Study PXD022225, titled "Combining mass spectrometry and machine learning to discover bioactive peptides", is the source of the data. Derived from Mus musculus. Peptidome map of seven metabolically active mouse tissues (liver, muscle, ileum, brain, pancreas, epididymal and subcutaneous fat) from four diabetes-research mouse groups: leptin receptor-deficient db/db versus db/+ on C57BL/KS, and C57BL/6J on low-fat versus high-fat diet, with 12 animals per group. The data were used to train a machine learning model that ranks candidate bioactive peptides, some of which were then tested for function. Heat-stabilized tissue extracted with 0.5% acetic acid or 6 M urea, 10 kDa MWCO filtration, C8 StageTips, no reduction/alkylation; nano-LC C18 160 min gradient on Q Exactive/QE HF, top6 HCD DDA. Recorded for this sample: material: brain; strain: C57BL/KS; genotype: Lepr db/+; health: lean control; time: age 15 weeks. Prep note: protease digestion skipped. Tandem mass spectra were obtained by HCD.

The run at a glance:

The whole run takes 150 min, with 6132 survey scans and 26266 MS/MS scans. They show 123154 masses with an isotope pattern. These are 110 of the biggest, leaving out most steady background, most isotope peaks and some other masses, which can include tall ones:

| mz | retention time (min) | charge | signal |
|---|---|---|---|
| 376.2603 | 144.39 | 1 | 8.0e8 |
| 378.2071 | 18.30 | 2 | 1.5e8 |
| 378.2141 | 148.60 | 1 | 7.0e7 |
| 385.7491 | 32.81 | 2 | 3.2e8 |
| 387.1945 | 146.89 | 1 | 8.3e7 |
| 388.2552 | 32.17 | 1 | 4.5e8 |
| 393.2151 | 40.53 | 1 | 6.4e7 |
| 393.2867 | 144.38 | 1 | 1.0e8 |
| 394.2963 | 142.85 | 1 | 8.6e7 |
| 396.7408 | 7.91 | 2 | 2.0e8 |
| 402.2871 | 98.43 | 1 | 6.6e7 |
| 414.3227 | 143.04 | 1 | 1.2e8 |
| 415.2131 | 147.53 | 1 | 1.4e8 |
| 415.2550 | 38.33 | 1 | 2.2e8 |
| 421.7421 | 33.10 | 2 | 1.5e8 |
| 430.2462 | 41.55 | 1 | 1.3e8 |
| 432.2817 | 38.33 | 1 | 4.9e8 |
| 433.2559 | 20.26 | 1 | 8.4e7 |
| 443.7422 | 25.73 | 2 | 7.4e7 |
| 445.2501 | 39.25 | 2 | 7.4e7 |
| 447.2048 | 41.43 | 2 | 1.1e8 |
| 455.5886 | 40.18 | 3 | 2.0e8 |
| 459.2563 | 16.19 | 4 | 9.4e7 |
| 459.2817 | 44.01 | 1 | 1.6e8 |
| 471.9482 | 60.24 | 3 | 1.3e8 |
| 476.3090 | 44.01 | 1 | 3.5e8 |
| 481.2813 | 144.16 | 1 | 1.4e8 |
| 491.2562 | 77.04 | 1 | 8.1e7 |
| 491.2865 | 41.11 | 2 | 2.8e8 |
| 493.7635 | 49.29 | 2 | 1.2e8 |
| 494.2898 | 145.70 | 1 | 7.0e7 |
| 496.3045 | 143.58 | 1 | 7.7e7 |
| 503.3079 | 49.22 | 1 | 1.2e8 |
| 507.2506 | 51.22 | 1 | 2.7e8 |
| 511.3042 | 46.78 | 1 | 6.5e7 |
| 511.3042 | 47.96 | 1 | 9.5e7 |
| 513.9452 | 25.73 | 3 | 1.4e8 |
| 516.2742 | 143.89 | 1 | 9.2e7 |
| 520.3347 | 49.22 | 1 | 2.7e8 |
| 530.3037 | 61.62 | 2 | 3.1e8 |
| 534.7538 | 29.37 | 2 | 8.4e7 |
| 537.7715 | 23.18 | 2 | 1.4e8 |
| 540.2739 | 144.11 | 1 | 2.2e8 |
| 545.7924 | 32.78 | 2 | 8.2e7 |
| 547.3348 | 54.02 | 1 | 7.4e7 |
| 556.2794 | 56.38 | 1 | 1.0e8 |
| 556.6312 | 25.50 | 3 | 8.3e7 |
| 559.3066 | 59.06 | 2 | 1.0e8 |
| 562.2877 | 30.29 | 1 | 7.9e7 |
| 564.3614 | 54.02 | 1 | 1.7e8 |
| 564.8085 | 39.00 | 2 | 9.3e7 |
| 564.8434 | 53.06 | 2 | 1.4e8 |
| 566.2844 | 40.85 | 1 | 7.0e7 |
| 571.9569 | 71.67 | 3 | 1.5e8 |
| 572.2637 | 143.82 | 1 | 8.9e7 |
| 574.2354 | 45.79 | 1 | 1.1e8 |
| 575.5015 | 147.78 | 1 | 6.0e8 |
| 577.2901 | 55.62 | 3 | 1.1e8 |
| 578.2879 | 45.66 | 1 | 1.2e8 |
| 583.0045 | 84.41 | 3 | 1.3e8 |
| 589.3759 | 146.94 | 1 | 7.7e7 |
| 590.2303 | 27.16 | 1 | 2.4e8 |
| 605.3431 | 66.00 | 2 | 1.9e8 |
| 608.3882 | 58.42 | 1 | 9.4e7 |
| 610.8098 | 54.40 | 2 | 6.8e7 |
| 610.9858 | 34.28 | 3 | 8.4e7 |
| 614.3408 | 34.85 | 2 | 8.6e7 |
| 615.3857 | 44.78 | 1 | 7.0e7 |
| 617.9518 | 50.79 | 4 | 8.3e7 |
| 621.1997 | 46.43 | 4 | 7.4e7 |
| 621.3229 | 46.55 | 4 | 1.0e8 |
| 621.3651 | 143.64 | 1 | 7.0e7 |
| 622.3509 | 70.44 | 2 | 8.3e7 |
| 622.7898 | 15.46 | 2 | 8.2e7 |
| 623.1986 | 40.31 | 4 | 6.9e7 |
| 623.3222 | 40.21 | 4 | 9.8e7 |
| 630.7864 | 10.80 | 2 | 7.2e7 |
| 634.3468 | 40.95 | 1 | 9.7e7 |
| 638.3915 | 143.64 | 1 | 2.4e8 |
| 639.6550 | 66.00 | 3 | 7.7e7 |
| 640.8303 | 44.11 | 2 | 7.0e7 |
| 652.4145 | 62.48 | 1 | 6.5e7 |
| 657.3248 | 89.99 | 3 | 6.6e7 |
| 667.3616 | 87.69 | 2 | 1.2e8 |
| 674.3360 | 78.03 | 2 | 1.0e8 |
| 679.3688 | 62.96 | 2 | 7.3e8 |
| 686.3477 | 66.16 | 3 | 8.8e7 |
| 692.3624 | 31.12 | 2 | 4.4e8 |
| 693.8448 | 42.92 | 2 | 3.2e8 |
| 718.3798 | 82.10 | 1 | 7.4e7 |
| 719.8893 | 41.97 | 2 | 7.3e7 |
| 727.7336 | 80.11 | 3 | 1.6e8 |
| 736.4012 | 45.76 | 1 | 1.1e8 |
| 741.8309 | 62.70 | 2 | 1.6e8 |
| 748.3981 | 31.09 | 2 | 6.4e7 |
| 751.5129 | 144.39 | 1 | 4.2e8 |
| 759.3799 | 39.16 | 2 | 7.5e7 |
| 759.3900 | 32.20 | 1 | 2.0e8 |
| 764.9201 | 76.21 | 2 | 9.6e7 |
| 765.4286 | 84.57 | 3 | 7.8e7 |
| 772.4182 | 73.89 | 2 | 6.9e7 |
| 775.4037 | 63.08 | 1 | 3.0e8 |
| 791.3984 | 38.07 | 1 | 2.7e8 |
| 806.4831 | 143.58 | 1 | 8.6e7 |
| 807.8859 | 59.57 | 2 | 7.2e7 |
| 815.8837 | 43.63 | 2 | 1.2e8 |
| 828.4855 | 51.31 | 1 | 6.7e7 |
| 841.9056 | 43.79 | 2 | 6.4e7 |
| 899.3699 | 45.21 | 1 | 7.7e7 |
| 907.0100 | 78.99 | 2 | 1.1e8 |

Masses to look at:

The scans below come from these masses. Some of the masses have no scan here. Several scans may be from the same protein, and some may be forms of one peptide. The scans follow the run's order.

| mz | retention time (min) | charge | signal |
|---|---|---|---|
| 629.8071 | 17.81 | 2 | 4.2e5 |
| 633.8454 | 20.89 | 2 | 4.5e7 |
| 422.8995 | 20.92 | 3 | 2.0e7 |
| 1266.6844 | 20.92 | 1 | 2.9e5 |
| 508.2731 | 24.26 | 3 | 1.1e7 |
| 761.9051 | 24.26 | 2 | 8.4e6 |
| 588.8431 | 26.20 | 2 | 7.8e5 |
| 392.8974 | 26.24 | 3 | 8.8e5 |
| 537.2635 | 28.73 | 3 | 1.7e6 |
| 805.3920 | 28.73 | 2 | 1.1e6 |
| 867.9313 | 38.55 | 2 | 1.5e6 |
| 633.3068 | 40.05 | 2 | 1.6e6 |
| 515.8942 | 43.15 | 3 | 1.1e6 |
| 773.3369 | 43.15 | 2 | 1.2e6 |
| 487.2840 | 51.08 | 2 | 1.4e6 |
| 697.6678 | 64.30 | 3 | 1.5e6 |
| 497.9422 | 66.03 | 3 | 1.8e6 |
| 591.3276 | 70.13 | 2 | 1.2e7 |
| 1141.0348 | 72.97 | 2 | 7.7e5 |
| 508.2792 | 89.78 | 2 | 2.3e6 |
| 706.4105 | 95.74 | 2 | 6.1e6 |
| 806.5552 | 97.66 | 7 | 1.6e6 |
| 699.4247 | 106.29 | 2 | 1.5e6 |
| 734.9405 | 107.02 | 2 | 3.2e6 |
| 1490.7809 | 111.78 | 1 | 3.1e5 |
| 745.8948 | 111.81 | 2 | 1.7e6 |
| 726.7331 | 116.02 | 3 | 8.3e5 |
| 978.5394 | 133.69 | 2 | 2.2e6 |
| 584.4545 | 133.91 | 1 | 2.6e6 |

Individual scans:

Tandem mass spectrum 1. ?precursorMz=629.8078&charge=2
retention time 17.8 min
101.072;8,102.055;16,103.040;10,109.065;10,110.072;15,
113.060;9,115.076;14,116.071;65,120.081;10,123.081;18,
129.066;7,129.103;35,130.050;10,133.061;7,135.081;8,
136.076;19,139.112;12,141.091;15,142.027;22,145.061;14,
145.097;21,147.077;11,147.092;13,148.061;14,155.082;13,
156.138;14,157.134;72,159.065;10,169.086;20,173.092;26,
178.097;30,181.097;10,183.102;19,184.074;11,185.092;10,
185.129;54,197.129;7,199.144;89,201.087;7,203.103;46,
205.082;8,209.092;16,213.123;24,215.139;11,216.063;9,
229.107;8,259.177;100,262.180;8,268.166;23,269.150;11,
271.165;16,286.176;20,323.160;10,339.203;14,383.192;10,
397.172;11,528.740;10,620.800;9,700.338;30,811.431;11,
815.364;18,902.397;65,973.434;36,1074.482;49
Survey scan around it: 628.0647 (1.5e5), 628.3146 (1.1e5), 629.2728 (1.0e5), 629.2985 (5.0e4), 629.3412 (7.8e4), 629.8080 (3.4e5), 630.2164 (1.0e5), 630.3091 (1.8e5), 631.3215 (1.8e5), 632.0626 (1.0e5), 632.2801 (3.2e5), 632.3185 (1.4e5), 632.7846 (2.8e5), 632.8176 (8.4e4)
Best candidate: ALTASDARGPNAD
Reliability: very strong
Fragment matches: 157.134 is a2; 185.129 is b2; 205.082 is y2; 268.166 is b3-18; 286.176 is b3; 339.203 is b4-18; 528.740 is y11-18^2; 620.800 is precursor-18^2; 700.338 is y7; 815.364 is y8; 902.397 is y9; 973.434 is y10; 1074.482 is y11

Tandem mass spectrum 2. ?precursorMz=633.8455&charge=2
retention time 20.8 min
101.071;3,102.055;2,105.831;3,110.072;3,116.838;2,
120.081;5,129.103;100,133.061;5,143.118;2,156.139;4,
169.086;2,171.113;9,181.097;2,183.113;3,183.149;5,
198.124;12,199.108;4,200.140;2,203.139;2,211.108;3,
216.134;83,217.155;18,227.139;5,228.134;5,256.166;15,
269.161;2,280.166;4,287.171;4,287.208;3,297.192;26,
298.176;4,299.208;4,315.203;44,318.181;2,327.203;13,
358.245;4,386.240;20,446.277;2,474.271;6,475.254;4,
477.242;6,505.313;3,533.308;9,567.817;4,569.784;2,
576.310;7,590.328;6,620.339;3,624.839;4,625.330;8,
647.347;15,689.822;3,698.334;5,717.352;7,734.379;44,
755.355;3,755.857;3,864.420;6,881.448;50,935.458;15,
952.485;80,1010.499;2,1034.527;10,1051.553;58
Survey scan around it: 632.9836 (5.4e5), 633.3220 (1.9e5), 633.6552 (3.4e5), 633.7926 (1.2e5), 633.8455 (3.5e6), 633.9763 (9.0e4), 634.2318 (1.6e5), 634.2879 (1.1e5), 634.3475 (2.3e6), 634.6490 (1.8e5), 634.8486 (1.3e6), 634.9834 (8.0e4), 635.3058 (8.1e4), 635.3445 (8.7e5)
Best candidate: SKVAFSAVRSTN
Reliability: very strong
Fragment matches: 120.081 is immonium F; 133.061 is y1; 143.118 is internal-VA-28; 171.113 is internal-VA; 198.124 is b2-18; 199.108 is b2-17; 216.134 is b2; 287.208 is a3; 297.192 is b3-18; 298.176 is b3-17; 299.208 is internal-KVA; 315.203 is b3; 318.181 is internal-VAF; 358.245 is a4; 386.240 is b4; 446.277 is internal-KVAF; 477.242 is y4; 505.313 is a5; 533.308 is b5; 567.817 is b11^2; 576.310 is y5; 590.328 is y11^2; 620.339 is b6; 624.839 is precursor-18^2; 625.330 is precursor-17^2; 647.347 is y6; 717.352 is y7-17; 734.379 is y7; 864.420 is y8-17; 881.448 is y8; 935.458 is y9-17; 952.485 is y9; 1034.527 is y10-17; 1051.553 is y10

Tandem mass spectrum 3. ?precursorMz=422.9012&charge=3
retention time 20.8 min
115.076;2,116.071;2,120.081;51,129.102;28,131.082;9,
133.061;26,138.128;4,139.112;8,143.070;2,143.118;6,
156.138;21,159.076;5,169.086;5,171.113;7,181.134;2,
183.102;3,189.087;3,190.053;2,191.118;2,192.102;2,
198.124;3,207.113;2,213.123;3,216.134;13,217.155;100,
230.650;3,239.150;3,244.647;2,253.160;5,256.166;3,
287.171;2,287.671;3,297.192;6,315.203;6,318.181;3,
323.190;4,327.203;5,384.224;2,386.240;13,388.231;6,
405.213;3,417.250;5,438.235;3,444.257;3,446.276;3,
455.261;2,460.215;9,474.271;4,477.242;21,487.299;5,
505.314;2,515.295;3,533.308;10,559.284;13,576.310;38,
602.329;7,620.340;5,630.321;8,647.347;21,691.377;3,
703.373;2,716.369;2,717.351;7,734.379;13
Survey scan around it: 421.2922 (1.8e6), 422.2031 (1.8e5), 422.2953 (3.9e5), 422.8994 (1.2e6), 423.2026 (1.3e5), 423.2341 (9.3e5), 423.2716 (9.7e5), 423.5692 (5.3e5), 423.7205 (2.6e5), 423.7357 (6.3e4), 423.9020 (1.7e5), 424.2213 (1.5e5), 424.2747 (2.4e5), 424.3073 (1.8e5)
The same neutral mass as scan 2, in a different charge state and at about the same time. Shared peaks include scan 2's b4, b5, b6, y1, y4, y5, y6 and y7.
Best candidate: SKVAFSAVRSTN
Reliability: very strong
Fragment matches: 120.081 is immonium F; 131.082 is internal-SA-28; 133.061 is y1; 143.118 is internal-VA-28; 159.076 is internal-SA; 171.113 is internal-VA; 189.087 is internal-ST; 198.124 is b2-18; 216.134 is b2; 297.192 is b3-18; 315.203 is b3; 318.181 is internal-VAF; 386.240 is b4; 405.213 is internal-VAFS; 444.257 is internal-VRST; 446.276 is internal-KVAF; 460.215 is y4-17; 477.242 is y4; 505.314 is a5; 515.295 is b5-18; 533.308 is b5; 559.284 is y5-17; 576.310 is y5; 602.329 is b6-18; 620.340 is b6; 630.321 is y6-17; 647.347 is y6; 691.377 is b7; 716.369 is y7-18; 717.351 is y7-17; 734.379 is y7

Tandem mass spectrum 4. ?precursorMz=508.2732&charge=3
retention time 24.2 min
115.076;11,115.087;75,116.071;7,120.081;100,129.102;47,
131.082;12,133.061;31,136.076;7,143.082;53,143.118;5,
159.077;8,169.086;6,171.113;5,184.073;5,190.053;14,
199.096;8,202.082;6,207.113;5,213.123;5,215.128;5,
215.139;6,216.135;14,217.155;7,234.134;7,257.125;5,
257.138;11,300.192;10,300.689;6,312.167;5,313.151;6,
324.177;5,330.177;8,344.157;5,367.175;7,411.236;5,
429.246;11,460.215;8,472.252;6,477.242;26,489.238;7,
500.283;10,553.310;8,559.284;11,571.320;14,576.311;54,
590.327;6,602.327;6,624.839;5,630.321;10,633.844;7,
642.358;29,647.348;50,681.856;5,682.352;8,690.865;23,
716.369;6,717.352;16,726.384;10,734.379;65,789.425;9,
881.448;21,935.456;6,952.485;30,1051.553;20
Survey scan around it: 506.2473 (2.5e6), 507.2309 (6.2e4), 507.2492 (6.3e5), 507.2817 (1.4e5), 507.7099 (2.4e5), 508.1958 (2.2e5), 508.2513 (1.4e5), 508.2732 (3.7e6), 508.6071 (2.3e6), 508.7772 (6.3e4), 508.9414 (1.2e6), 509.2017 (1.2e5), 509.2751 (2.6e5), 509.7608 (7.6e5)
Compared with scan 3, the neutral mass is about 256.12 Da heavier. The peaks in common include that scan's y1, y4, y5, y6 and y7. Moved by the same mass: scan 3's b2 to 472.252 (b5 here), b3 to 571.320 (b6 here), b4 to 642.358 (b7 here), b5 to 789.425 (b8 here).
Best candidate: AANSKVAFSAVRSTN
Reliability: very strong
Fragment matches: 115.087 is a2; 120.081 is immonium F; 131.082 is internal-SA-28; 133.061 is y1; 143.082 is b2; 143.118 is internal-VA-28; 159.077 is internal-SA; 171.113 is internal-VA; 184.073 is internal-NS-18; 202.082 is internal-NS; 216.135 is internal-SK; 257.125 is b3; 312.167 is internal-NSK-18; 324.177 is y6^2; 330.177 is internal-NSK; 344.157 is b4; 429.246 is internal-NSKV; 460.215 is y4-17; 472.252 is b5; 477.242 is y4; 553.310 is b6-18; 559.284 is y5-17; 571.320 is b6; 576.311 is y5; 590.327 is y11^2; 624.839 is y12-18^2; 630.321 is y6-17; 633.844 is y12^2; 642.358 is b7; 647.348 is y6; 681.856 is y13-18^2; 682.352 is y13-17^2; 690.865 is y13^2; 716.369 is y7-18; 717.352 is y7-17; 726.384 is y14^2; 734.379 is y7; 789.425 is b8; 881.448 is y8; 935.456 is y9-17; 952.485 is y9; 1051.553 is y10

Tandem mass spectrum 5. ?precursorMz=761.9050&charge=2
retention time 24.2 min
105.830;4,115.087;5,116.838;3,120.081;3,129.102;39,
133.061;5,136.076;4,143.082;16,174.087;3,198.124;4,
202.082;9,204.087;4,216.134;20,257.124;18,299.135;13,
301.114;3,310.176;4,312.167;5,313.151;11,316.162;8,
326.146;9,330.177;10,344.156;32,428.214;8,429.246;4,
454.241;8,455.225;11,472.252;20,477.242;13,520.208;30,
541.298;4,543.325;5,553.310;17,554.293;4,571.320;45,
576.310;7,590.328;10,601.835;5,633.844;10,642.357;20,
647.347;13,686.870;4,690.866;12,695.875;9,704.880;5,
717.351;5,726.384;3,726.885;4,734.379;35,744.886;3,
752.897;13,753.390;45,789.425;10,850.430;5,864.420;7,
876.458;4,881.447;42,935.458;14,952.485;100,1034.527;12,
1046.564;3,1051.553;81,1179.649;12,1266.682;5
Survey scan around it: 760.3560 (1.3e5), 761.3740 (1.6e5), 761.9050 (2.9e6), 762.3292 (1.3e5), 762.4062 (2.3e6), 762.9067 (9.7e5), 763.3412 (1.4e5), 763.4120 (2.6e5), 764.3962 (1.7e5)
Same neutral mass as scan 4, in a different charge state and at about the same time. Shared peaks include that scan's y7, y8, y9, y10, y11^2, y12^2, y13^2 and y14^2.
Best candidate: AANSKVAFSAVRSTN
Reliability: very strong
Fragment matches: 115.087 is a2; 120.081 is immonium F; 133.061 is y1; 143.082 is b2; 174.087 is internal-NS-28; 198.124 is internal-SK-18; 202.082 is internal-NS; 216.134 is internal-SK; 257.124 is b3; 312.167 is internal-NSK-18; 316.162 is a4; 326.146 is b4-18; 330.177 is internal-NSK; 344.156 is b4; 429.246 is internal-NSKV; 454.241 is b5-18; 455.225 is b5-17; 472.252 is b5; 477.242 is y4; 543.325 is a6; 553.310 is b6-18; 554.293 is b6-17; 571.320 is b6; 576.310 is y5; 590.328 is y11^2; 601.835 is b12^2; 633.844 is y12^2; 642.357 is b7; 647.347 is y6; 686.870 is b14-18^2; 690.866 is y13^2; 695.875 is b14^2; 717.351 is y7-17; 726.384 is y14^2; 726.885 is y14^2 isotope; 734.379 is y7; 752.897 is precursor-18^2; 753.390 is precursor-17^2; 789.425 is b8; 864.420 is y8-17; 876.458 is b9; 881.447 is y8; 935.458 is y9-17; 952.485 is y9; 1034.527 is y10-17; 1046.564 is b11; 1051.553 is y10; 1179.649 is y11; 1266.682 is y12

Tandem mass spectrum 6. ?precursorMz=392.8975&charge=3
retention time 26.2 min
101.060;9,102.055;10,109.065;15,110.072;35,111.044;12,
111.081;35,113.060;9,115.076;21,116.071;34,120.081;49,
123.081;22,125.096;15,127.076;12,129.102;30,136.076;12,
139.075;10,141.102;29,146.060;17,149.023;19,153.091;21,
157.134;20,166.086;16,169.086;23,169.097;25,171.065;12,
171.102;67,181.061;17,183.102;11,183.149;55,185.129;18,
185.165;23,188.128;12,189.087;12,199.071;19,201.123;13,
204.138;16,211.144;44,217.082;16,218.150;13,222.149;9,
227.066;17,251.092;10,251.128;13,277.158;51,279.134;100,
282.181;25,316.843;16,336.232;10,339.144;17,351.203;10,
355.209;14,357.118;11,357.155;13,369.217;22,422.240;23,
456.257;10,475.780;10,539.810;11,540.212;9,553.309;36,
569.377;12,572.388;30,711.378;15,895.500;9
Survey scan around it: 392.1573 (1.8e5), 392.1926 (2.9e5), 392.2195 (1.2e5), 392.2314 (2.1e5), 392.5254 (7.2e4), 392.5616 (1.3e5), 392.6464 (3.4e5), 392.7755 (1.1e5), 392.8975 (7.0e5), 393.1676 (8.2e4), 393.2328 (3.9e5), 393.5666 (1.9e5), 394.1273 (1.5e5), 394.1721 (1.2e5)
Best candidate: APIALSAPTHKA
Reliability: very strong
Fragment matches: 110.072 is immonium H; 141.102 is a2; 169.097 is b2; 201.123 is y2-17; 218.150 is y2; 277.158 is y5^2; 282.181 is b3; 355.209 is y3; 369.217 is y11^3; 456.257 is y4; 553.309 is y5; 711.378 is y7; 895.500 is y9

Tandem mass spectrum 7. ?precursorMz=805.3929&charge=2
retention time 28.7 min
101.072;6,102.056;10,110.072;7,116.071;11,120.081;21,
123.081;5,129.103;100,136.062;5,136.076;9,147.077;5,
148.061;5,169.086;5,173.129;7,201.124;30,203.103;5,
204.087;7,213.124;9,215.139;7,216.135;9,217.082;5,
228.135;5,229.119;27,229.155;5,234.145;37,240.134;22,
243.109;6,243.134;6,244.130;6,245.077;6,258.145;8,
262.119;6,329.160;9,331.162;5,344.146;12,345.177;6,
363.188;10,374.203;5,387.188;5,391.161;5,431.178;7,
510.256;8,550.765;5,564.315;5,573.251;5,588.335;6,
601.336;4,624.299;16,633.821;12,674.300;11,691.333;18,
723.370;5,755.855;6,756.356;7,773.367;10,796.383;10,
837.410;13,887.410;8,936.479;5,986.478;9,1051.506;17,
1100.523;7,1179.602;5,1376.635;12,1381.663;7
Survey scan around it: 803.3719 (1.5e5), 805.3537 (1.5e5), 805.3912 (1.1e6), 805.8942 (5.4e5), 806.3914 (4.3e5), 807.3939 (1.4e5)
Best candidate: VEDSKDVNVNFEKS
Reliability: very strong
Fragment matches: 102.056 is immonium E; 120.081 is immonium F; 201.124 is a2; 216.135 is y2-18; 217.082 is internal-ED-28; 229.119 is b2; 234.145 is y2; 240.134 is internal-EK-18; 244.130 is internal-KD; 245.077 is internal-ED; 258.145 is internal-EK; 262.119 is internal-NF; 331.162 is internal-DSK; 344.146 is b3; 345.177 is y3-18; 363.188 is y3; 387.188 is b7^2; 391.161 is internal-NFE; 431.178 is b4; 510.256 is y4; 550.765 is b10^2; 624.299 is y5; 633.821 is y11^2; 674.300 is b6; 691.333 is y12^2; 723.370 is y6; 755.855 is y13^2; 756.356 is y13^2 isotope; 773.367 is b7; 796.383 is precursor-18^2; 837.410 is y7; 887.410 is b8; 936.479 is y8; 986.478 is b9; 1051.506 is y9; 1100.523 is b10; 1179.602 is y10; 1376.635 is b12; 1381.663 is y12

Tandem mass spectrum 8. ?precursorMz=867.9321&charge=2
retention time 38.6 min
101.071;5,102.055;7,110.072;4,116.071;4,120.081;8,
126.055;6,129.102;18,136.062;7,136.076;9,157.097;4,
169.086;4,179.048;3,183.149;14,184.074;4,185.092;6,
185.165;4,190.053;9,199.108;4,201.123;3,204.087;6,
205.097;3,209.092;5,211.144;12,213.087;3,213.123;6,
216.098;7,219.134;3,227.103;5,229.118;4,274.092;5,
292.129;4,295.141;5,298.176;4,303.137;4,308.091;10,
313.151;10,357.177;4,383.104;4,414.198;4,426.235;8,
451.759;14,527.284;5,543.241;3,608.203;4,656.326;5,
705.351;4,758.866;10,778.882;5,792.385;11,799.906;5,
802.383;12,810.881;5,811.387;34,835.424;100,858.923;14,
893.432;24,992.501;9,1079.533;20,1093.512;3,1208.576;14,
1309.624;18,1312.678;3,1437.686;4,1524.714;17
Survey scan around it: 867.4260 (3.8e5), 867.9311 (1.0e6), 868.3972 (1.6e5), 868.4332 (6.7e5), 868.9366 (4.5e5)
Best candidate: LPSQTESVTSNRTDSL
Reliability: very strong
Fragment matches: 101.071 is immonium Q; 102.055 is immonium E; 157.097 is internal-PS-28; 183.149 is a2; 185.092 is internal-PS; 201.123 is y2-18; 211.144 is b2; 216.098 is internal-SQ; 219.134 is y2; 295.141 is internal-PSQ-18; 298.176 is b3; 313.151 is internal-PSQ; 414.198 is internal-PSQT; 426.235 is b4; 527.284 is b5; 543.241 is internal-PSQTE; 656.326 is b6; 705.351 is y6; 758.866 is b14^2; 792.385 is y7; 802.383 is b15^2; 811.387 is y15^2; 858.923 is precursor-18^2; 893.432 is y8; 992.501 is y9; 1079.533 is y10; 1208.576 is y11; 1309.624 is y12; 1437.686 is y13; 1524.714 is y14

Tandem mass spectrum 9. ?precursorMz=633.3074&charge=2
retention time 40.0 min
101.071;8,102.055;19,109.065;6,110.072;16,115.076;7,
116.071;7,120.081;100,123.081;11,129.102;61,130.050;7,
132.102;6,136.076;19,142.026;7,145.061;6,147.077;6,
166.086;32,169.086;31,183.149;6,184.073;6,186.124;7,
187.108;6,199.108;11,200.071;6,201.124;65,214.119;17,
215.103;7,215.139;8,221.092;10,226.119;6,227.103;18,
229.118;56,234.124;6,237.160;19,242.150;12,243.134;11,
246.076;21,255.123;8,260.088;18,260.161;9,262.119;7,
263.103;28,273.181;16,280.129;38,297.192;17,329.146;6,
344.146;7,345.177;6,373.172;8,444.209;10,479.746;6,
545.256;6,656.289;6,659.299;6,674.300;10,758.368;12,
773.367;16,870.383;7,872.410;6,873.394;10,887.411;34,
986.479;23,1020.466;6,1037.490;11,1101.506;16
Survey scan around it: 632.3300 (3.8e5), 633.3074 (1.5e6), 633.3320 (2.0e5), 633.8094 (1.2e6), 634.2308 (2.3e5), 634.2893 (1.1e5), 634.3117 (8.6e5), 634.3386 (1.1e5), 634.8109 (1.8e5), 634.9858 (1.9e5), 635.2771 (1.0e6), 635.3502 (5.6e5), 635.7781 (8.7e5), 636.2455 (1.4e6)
Against scan 7, this peptide measures about 344.17 Da lighter. The peaks in common include that scan's b2, b3, b6, b7, b8 and b9. Moved by the same mass: that scan's y4 to 166.086 (y1 here), y5 to 280.129 (y2 here), y12 to 1037.490 (y9 here).
Best candidate: VEDSKDVNVNF
Reliability: very strong
Fragment matches: 102.055 is immonium E; 120.081 is immonium F; 166.086 is y1; 186.124 is internal-VN-28; 187.108 is internal-DV-28; 201.124 is a2; 214.119 is internal-VN; 215.103 is internal-DV; 229.118 is b2; 262.119 is y2-18; 263.103 is y2-17; 280.129 is y2; 329.146 is internal-DVN; 344.146 is b3; 444.209 is b8^2; 656.289 is b6-18; 674.300 is b6; 773.367 is b7; 870.383 is b8-17; 887.411 is b8; 986.479 is b9; 1020.466 is y9-17; 1037.490 is y9

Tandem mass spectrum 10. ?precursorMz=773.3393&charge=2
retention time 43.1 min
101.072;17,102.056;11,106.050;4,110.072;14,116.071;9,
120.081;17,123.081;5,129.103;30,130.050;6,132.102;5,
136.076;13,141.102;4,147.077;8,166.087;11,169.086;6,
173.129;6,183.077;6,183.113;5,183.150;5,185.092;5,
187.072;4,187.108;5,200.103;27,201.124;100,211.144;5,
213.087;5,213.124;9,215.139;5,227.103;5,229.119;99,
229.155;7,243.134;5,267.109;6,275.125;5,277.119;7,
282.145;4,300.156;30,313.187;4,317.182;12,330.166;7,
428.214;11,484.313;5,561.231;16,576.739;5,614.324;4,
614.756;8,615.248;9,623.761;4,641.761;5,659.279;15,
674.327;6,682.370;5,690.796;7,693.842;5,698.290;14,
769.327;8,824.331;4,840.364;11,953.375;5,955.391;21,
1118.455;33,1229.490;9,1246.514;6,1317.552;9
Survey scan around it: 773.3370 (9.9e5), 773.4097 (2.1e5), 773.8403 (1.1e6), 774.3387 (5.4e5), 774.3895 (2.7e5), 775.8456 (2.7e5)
Best candidate: DLAQYDAAHHEEF
Reliability: very strong
Fragment matches: 101.072 is immonium Q; 102.056 is immonium E; 110.072 is immonium H; 120.081 is immonium F; 136.076 is immonium Y; 166.087 is y1; 187.072 is internal-DA; 200.103 is internal-AQ; 201.124 is a2; 229.119 is b2; 267.109 is internal-HE; 275.125 is internal-HH; 277.119 is y2-18; 282.145 is b3-18; 300.156 is b3; 313.187 is internal-LAQ; 428.214 is b4; 561.231 is y4; 614.756 is y10-18^2; 615.248 is y10-17^2; 623.761 is y10^2; 659.279 is y11^2; 690.796 is b12^2; 698.290 is y5; 769.327 is y6; 840.364 is y7; 955.391 is y8; 1118.455 is y9; 1229.490 is y10-17; 1246.514 is y10; 1317.552 is y11

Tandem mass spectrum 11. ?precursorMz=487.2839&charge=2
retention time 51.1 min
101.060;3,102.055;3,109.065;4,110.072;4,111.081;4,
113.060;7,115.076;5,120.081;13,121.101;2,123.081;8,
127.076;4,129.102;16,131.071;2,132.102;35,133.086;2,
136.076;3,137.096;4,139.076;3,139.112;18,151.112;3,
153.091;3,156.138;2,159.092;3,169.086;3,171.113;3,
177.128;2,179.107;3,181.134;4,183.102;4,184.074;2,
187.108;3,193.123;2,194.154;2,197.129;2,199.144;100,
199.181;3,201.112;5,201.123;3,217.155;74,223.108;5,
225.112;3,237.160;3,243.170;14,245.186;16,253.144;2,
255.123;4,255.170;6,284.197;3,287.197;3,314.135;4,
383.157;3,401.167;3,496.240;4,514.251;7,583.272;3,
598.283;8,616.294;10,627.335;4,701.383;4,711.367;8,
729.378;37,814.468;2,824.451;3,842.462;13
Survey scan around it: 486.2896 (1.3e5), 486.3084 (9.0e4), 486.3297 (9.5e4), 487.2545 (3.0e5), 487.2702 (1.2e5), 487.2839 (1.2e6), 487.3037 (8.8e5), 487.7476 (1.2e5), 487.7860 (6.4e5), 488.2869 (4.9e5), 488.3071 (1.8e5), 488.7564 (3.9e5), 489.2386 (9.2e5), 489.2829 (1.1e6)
Best candidate: KSPDTSLLL
Reliability: moderate
Fragment matches: 132.102 is y1; 245.186 is y2; 314.135 is internal-PDT; 401.167 is internal-SPDT; 514.251 is internal-PDTSL; 598.283 is b6-18; 616.294 is b6; 627.335 is internal-PDTSLL; 701.383 is a7; 711.367 is b7-18; 729.378 is b7; 814.468 is a8; 824.451 is b8-18; 842.462 is b8

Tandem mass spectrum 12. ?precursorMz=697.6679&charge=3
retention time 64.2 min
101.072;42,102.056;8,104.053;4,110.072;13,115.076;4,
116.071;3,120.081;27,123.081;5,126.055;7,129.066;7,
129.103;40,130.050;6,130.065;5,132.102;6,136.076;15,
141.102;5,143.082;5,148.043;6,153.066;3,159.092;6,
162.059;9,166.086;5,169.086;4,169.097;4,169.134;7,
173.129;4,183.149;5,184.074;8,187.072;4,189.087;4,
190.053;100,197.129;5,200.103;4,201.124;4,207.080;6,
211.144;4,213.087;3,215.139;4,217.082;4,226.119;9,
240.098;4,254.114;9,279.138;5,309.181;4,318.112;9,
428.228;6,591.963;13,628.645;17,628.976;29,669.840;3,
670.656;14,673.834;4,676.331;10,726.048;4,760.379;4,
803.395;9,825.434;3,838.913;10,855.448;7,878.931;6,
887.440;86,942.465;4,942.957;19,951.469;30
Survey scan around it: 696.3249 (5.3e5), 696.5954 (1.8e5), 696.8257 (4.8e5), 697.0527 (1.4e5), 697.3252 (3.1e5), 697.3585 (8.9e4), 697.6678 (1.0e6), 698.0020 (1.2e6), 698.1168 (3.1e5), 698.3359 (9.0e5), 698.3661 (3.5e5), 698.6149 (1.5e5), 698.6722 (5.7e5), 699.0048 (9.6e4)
Best candidate: (+42.01)-M(+15.99)QPASAKWYDRRDYVF
Reliability: strong
Fragment matches: 101.072 is immonium Q; 104.053 is immonium M; 120.081 is immonium F; 136.076 is immonium Y; 141.102 is internal-PA-28; 159.092 is immonium W; 162.059 is a1; 166.086 is y1; 169.097 is internal-PA; 190.053 is b1; 226.119 is internal-QP; 254.114 is b2-64; 318.112 is b2; 428.228 is y6^2; 591.963 is y14^3; 676.331 is precursor-64^3; 803.395 is y12^2; 838.913 is y13^2; 855.448 is y6; 878.931 is y14-17^2; 887.440 is y14^2; 942.465 is y15-18^2; 942.957 is y15-17^2; 951.469 is y15^2

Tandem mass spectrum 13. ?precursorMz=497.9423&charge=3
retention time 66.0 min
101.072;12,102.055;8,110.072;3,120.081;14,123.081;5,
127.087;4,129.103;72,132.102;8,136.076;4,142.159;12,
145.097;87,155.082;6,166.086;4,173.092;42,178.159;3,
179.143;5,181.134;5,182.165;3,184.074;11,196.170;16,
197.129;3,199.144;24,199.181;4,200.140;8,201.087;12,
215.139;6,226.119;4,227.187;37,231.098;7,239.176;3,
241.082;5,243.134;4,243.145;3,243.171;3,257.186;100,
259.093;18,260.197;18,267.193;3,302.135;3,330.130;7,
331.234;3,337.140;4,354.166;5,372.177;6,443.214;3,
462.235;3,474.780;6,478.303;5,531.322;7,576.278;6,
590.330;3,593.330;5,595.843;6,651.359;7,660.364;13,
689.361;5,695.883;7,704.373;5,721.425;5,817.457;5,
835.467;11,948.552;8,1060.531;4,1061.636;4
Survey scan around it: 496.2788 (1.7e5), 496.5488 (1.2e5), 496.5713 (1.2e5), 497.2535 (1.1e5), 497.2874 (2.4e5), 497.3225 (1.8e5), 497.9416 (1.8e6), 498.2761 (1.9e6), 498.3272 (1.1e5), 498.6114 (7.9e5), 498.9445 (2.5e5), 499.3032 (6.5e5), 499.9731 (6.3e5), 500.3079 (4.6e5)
Best candidate: TAEELLNKDFAKL
Reliability: very strong
Fragment matches: 102.055 is immonium E; 120.081 is immonium F; 132.102 is y1; 145.097 is a2; 155.082 is b2-18; 173.092 is b2; 243.171 is y2-17; 260.197 is y2; 302.135 is b3; 330.130 is internal-AEE; 331.234 is y3; 354.166 is internal-EEL-18; 372.177 is internal-EEL; 443.214 is internal-AEEL; 462.235 is internal-KDFA; 474.780 is y8^2; 478.303 is y4; 531.322 is y9^2; 593.330 is y5; 595.843 is y10^2; 651.359 is y11-18^2; 660.364 is y11^2; 695.883 is y12^2; 721.425 is y6; 817.457 is y7-18; 835.467 is y7; 948.552 is y8; 1061.636 is y9

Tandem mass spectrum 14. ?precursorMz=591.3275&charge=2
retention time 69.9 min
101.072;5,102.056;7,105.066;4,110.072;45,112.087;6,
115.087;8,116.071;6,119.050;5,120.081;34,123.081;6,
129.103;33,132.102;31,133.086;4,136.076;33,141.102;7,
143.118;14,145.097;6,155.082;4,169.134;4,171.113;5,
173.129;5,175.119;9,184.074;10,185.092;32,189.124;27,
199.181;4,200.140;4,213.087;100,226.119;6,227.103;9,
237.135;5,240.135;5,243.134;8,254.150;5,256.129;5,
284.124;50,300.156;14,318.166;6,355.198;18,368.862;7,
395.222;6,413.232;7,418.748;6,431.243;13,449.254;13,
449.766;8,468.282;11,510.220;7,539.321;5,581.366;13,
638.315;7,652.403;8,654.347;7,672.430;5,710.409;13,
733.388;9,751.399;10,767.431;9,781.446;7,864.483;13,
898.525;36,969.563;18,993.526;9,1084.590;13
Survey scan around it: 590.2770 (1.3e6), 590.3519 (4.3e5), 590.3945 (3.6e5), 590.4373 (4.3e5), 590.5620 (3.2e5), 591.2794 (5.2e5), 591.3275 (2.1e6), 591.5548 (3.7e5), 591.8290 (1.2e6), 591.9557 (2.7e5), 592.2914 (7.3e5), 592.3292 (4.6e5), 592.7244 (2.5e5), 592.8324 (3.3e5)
Best candidate: PDAPEKLIEGL
Reliability: very strong
Fragment matches: 102.056 is immonium E; 132.102 is y1; 171.113 is y2-18; 185.092 is a2; 189.124 is y2; 213.087 is b2; 227.103 is internal-PE; 243.134 is internal-IE; 256.129 is a3; 284.124 is b3; 300.156 is y3-18; 318.166 is y3; 355.198 is internal-PEK; 449.766 is y8^2; 468.282 is internal-PEKL; 510.220 is b5; 581.366 is internal-PEKLI; 638.315 is b6; 672.430 is y6; 710.409 is internal-PEKLIE; 733.388 is b7-18; 751.399 is b7; 864.483 is b8; 898.525 is y8; 969.563 is y9; 993.526 is b9; 1084.590 is y10

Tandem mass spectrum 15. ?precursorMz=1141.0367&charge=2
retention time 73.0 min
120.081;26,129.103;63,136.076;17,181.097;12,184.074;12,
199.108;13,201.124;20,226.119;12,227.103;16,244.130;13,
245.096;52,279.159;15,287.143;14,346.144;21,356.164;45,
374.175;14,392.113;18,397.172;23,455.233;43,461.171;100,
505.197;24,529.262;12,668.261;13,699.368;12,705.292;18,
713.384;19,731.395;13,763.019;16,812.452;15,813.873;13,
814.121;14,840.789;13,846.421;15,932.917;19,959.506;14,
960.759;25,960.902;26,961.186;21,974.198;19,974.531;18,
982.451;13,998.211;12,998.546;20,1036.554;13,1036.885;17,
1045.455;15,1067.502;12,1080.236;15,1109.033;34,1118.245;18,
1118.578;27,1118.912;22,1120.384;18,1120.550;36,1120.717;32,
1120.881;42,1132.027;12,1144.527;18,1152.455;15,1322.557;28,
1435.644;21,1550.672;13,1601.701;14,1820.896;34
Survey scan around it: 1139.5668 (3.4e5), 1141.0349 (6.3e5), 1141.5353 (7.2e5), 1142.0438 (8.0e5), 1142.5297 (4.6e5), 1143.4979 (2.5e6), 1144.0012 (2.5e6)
Best candidate: PM(+15.99)TDPFGSTSDAVIDKADVAVE
Reliability: very strong
Fragment matches: 120.081 is immonium F; 181.097 is b2-64; 245.096 is b2; 346.144 is b3; 397.172 is b4-64; 461.171 is b4; 705.292 is b6; 713.384 is y7-18; 731.395 is y7; 846.421 is y8; 932.917 is b18^2; 959.506 is y9; 982.451 is b19^2; 1067.502 is b21^2; 1109.033 is precursor-64^2; 1132.027 is precursor-18^2; 1152.455 is b11; 1322.557 is b13; 1435.644 is b14; 1550.672 is b15; 1820.896 is y18

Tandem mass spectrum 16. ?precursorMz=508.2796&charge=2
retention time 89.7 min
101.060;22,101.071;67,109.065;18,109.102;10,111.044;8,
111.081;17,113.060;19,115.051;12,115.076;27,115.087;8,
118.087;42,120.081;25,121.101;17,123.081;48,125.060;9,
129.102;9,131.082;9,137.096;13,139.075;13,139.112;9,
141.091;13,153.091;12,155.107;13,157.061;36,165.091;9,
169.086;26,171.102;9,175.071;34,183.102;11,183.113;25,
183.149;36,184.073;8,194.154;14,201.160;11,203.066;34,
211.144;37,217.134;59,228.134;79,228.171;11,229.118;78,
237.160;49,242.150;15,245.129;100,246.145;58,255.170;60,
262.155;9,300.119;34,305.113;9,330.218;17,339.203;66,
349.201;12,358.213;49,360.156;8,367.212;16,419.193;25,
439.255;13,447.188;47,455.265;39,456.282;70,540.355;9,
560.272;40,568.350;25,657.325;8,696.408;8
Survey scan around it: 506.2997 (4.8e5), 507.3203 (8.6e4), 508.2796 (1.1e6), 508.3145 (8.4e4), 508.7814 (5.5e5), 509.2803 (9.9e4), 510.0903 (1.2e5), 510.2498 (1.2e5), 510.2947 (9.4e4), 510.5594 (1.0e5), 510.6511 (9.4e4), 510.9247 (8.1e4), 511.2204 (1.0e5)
Best candidate: SDPFIPLQV
Reliability: very strong
Fragment matches: 101.071 is immonium Q; 118.087 is y1; 120.081 is immonium F; 175.071 is a2; 203.066 is b2; 228.134 is y2-18; 229.118 is y2-17; 246.145 is y2; 300.119 is b3; 339.203 is internal-PLQ; 358.213 is internal-PFI; 360.156 is internal-DPF; 419.193 is a4; 439.255 is y4-17; 447.188 is b4; 455.265 is internal-PFIP; 456.282 is y4; 560.272 is b5; 568.350 is internal-PFIPL; 657.325 is b6; 696.408 is internal-PFIPLQ

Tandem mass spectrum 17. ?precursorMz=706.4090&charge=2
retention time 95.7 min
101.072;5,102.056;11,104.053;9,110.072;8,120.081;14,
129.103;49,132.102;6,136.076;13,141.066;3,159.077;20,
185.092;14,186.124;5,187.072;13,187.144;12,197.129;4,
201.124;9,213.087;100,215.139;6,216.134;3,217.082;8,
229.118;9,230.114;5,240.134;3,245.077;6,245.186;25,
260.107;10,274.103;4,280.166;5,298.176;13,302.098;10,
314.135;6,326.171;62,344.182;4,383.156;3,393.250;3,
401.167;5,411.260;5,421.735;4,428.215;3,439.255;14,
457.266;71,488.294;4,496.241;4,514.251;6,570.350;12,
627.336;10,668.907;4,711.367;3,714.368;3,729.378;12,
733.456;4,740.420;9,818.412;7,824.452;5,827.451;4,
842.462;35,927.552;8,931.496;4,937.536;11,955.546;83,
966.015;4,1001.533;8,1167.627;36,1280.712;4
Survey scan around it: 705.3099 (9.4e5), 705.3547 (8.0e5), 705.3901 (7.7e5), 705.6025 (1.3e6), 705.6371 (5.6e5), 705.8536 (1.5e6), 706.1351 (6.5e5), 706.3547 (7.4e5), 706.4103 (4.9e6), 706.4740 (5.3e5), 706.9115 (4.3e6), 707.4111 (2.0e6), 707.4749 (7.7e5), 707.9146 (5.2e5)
Best candidate: KSPDTSLLLPDLL
Reliability: very strong
Fragment matches: 132.102 is y1; 216.134 is b2; 245.186 is y2; 314.135 is internal-PDT; 326.171 is internal-LPD; 401.167 is internal-SPDT; 421.735 is b8^2; 428.215 is b4; 439.255 is y4-18; 457.266 is y4; 514.251 is internal-PDTSL; 570.350 is y5; 627.336 is internal-PDTSLL; 711.367 is b7-18; 729.378 is b7; 824.452 is b8-18; 842.462 is b8; 927.552 is a9; 937.536 is b9-18; 955.546 is b9; 1167.627 is b11; 1280.712 is b12

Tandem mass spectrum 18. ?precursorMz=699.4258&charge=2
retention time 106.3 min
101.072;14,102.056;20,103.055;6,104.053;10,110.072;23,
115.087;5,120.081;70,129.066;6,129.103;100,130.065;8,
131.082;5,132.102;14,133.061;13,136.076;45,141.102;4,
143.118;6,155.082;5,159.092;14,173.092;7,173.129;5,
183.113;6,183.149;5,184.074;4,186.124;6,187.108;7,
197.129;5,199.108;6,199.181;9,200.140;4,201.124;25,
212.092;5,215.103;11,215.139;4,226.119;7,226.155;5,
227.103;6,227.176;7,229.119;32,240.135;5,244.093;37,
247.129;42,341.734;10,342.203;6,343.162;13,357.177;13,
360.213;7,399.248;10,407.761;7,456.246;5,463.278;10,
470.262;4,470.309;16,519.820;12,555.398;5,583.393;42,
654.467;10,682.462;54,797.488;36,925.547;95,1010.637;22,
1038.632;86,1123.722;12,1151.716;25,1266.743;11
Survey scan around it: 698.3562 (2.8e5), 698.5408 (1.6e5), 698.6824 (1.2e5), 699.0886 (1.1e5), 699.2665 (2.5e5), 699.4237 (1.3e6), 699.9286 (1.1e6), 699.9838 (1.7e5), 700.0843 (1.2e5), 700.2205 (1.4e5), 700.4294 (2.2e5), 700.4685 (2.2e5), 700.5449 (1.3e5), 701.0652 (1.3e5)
Best candidate: RSLLLVDQLIDL
Reliability: very strong
Fragment matches: 101.072 is immonium Q; 132.102 is y1; 173.129 is internal-SL-28; 183.113 is internal-SL-18; 187.108 is internal-VD-28; 199.181 is internal-LL-28; 201.124 is internal-SL; 215.103 is internal-VD; 227.176 is internal-LL; 229.119 is y2-18; 244.093 is internal-DQ; 247.129 is y2; 341.734 is b6^2; 342.203 is y3-18; 343.162 is internal-VDQ; 357.177 is internal-DQL; 360.213 is y3; 399.248 is b7^2; 456.246 is internal-LVDQ; 463.278 is b8^2; 470.262 is internal-DQLI; 470.309 is b4; 519.820 is b9^2; 555.398 is a5; 583.393 is b5; 654.467 is a6; 682.462 is b6; 797.488 is b7; 925.547 is b8; 1010.637 is a9; 1038.632 is b9; 1123.722 is a10; 1151.716 is b10; 1266.743 is b11

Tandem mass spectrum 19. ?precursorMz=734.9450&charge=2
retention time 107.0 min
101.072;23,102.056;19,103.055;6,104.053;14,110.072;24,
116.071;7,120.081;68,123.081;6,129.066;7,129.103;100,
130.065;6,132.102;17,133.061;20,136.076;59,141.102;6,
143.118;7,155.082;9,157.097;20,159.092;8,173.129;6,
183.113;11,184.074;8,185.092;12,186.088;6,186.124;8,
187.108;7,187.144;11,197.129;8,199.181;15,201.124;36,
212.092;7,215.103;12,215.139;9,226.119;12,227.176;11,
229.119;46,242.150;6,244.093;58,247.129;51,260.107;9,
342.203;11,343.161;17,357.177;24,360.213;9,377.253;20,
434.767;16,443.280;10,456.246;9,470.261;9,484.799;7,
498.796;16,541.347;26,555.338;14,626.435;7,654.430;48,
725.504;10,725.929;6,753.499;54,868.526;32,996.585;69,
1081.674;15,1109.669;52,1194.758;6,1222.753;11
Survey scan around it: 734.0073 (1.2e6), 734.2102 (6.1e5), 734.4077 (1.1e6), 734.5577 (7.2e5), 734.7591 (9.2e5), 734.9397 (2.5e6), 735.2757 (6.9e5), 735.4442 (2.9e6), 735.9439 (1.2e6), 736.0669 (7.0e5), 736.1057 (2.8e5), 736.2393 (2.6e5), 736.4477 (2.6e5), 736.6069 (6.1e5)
Against scan 18, the neutral mass is about 71.04 Da heavier. Shared peaks include scan 18's y1, y2 and y3. Shifted by that mass, divided by the ion's charge: scan 18's b4 to 541.347 (b5 here), b5 to 654.430 (b6 here), b6 to 753.499 (b7 here), b6^2 to 377.253 (b7^2 here), b7 to 868.526 (b8 here).
Best candidate: ARSLLLVDQLIDL
Reliability: very strong
Fragment matches: 101.072 is immonium Q; 132.102 is y1; 229.119 is y2-18; 247.129 is y2; 342.203 is y3-18; 343.161 is internal-VDQ; 357.177 is internal-DQL; 360.213 is y3; 377.253 is b7^2; 434.767 is b8^2; 456.246 is internal-LVDQ; 470.261 is internal-DQLI; 498.796 is b9^2; 541.347 is b5; 555.338 is b10^2; 626.435 is a6; 654.430 is b6; 725.504 is a7; 725.929 is precursor-18^2; 753.499 is b7; 868.526 is b8; 996.585 is b9; 1081.674 is a10; 1109.669 is b10; 1194.758 is a11; 1222.753 is b11

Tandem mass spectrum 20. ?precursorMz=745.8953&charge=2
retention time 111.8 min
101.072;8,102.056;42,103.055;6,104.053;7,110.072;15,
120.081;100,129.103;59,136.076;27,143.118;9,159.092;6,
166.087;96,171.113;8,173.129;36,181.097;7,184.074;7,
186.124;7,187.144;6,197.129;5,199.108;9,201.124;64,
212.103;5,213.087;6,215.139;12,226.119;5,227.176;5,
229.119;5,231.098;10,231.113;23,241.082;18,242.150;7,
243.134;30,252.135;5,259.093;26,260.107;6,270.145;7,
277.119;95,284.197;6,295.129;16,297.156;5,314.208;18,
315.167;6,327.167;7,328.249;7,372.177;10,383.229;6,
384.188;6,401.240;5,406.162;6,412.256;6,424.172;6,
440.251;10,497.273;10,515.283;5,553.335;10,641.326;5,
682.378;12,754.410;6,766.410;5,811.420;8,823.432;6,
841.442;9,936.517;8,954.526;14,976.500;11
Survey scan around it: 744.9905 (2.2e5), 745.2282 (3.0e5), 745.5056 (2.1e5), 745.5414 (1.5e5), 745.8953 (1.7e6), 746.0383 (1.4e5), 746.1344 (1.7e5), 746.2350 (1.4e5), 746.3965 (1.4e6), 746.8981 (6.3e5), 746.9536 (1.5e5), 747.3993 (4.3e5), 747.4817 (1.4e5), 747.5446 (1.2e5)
Best candidate: SLLSNPTAGLLEEF
Reliability: very strong
Fragment matches: 102.056 is immonium E; 120.081 is immonium F; 143.118 is internal-GL-28; 166.087 is y1; 171.113 is internal-GL; 173.129 is a2; 181.097 is internal-PT-18; 199.108 is internal-PT; 201.124 is b2; 212.103 is internal-NP; 215.139 is internal-LE-28; 227.176 is internal-LL; 231.098 is internal-EE-28; 241.082 is internal-EE-18; 242.150 is internal-AGL; 243.134 is internal-LE; 252.135 is internal-PTA-18; 259.093 is internal-EE; 270.145 is internal-PTA; 277.119 is y2-18; 284.197 is internal-GLL; 295.129 is y2; 297.156 is internal-LSN-18; 314.208 is b3; 315.167 is internal-LSN; 327.167 is internal-PTAG; 372.177 is internal-LEE; 383.229 is b4-18; 384.188 is internal-NPTA; 401.240 is b4; 406.162 is y3-18; 424.172 is y3; 440.251 is internal-PTAGL; 497.273 is b5-18; 515.283 is b5; 553.335 is internal-PTAGLL; 766.410 is b8-18; 823.432 is b9-18; 841.442 is b9; 936.517 is b10-18; 954.526 is b10; 976.500 is y9

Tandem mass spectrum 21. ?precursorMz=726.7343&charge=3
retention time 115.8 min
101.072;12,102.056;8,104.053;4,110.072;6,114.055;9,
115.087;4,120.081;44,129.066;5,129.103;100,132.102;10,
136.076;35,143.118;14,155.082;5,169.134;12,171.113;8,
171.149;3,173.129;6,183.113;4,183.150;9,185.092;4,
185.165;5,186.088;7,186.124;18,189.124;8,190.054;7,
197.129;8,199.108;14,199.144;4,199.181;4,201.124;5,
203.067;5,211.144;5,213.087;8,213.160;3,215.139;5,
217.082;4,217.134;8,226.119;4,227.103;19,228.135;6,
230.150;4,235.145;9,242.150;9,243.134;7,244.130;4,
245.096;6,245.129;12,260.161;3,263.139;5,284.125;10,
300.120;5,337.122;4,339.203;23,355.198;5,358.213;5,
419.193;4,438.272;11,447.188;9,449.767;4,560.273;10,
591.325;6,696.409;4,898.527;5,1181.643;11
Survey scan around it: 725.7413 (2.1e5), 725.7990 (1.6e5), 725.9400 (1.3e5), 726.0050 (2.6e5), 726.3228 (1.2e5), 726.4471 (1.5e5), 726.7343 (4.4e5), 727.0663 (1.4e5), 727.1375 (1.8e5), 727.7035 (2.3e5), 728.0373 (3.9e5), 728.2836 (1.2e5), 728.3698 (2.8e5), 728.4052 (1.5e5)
Relative to scan 14, this peptide measures about 996.54 Da heavier. Shared peaks include that scan's y1, y2, y8 and y8^2.
Best candidate: SDPFIPLQVPDAPEKLIEGL
Reliability: strong
Fragment matches: 101.072 is immonium Q; 102.056 is immonium E; 120.081 is immonium F; 132.102 is y1; 171.113 is y2-18; 189.124 is y2; 203.067 is b2; 300.120 is b3; 419.193 is a4; 447.188 is b4; 449.767 is y8^2; 560.273 is b5; 591.325 is y11^2; 898.527 is y8; 1181.643 is y11

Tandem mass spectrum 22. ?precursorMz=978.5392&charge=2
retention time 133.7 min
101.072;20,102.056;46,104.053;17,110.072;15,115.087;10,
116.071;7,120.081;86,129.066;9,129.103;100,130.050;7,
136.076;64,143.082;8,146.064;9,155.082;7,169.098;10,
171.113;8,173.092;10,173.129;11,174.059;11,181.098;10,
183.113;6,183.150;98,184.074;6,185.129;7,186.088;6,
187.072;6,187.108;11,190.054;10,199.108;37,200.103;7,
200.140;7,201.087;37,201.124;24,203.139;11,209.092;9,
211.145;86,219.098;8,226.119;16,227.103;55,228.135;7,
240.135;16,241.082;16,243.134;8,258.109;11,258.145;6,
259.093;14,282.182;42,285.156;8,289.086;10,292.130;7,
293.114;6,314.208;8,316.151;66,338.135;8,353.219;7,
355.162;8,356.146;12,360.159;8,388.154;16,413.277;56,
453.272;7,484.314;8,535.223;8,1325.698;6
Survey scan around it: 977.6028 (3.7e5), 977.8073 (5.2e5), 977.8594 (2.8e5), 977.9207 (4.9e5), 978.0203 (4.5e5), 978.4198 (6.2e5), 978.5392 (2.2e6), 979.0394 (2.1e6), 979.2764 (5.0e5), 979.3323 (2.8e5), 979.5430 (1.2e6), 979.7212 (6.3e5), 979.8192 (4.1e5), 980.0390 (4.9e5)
Best candidate: SLLSNPTAGLLEEFAPIAL
Reliability: strong
Fragment matches: 102.056 is immonium E; 120.081 is immonium F; 173.129 is a2; 183.113 is b2-18; 185.129 is y2-18; 201.124 is b2; 203.139 is y2; 314.208 is b3; 413.277 is y4; 484.314 is y5; 1325.698 is b13

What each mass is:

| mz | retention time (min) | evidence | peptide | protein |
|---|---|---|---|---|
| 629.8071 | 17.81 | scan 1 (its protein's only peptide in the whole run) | ALTASDARGPNAD | Eid2b (rests on one peptide) |
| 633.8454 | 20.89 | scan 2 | SKVAFSAVRSTN | Cbln4 |
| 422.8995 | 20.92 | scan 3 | SKVAFSAVRSTN | Cbln4 |
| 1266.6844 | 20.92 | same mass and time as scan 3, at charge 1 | SKVAFSAVRSTN | Cbln4 |
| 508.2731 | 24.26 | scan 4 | AANSKVAFSAVRSTN | Cbln4 |
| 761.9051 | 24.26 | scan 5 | AANSKVAFSAVRSTN | Cbln4 |
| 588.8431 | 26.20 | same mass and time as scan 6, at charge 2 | APIALSAPTHKA | Aak1 |
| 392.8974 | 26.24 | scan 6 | APIALSAPTHKA | Aak1 |
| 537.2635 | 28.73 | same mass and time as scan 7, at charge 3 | VEDSKDVNVNFEKS | Ptges3 |
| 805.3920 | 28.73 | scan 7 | VEDSKDVNVNFEKS | Ptges3 |
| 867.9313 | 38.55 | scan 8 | LPSQTESVTSNRTDSL | Aak1 |
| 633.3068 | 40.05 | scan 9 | VEDSKDVNVNF | Ptges3 |
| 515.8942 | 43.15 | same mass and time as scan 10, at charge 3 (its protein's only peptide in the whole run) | DLAQYDAAHHEEF | Nucb1 (rests on one peptide) |
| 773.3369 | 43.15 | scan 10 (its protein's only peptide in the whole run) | DLAQYDAAHHEEF | Nucb1 (rests on one peptide) |
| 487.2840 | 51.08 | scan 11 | KSPDTSLLL (uncertain) | Aak1, if the peptide is right |
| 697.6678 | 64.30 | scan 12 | (+42.01)-M(+15.99)QPASAKWYDRRDYVF | Ptges3 |
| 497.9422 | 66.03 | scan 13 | TAEELLNKDFAKL | Aak1 |
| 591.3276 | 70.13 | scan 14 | PDAPEKLIEGL | Aak1 |
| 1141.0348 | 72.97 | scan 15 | PM(+15.99)TDPFGSTSDAVIDKADVAVE | Aak1 |
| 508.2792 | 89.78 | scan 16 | SDPFIPLQV | Aak1 |
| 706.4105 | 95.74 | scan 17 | KSPDTSLLLPDLL | Aak1 |
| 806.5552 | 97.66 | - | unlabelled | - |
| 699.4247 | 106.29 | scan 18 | RSLLLVDQLIDL | Aak1 |
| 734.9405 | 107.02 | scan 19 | ARSLLLVDQLIDL | Aak1 |
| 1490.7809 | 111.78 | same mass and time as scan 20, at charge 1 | SLLSNPTAGLLEEF | Aak1 |
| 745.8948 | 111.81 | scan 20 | SLLSNPTAGLLEEF | Aak1 |
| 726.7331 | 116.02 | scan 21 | SDPFIPLQVPDAPEKLIEGL | Aak1 |
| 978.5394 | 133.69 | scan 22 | SLLSNPTAGLLEEFAPIAL | Aak1 |
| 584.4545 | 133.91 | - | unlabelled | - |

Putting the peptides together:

- Scans 2, 3, 4 and 5: 2 peptides of Cerebellin-4 (Cbln4, Q8BME9). These scans cover residues 63-77 of its 198 residues.
- Scans 6, 8, 13, 14, 15, 16, 17, 18, 19, 20, 21 and 22: 12 peptides of AP2-associated protein kinase 1 (Aak1, Q3UHJ0). These scans cover residues 705-717, 774-828, 842-857, 867-892 and 947-959 of its 959 residues. Scan 11 may belong here too.
- Scans 7, 9 and 12: 3 peptides of Prostaglandin E synthase 3 (Ptges3, Q9R0Q7). These scans cover residues 1-16 and 21-34 of its 160 residues.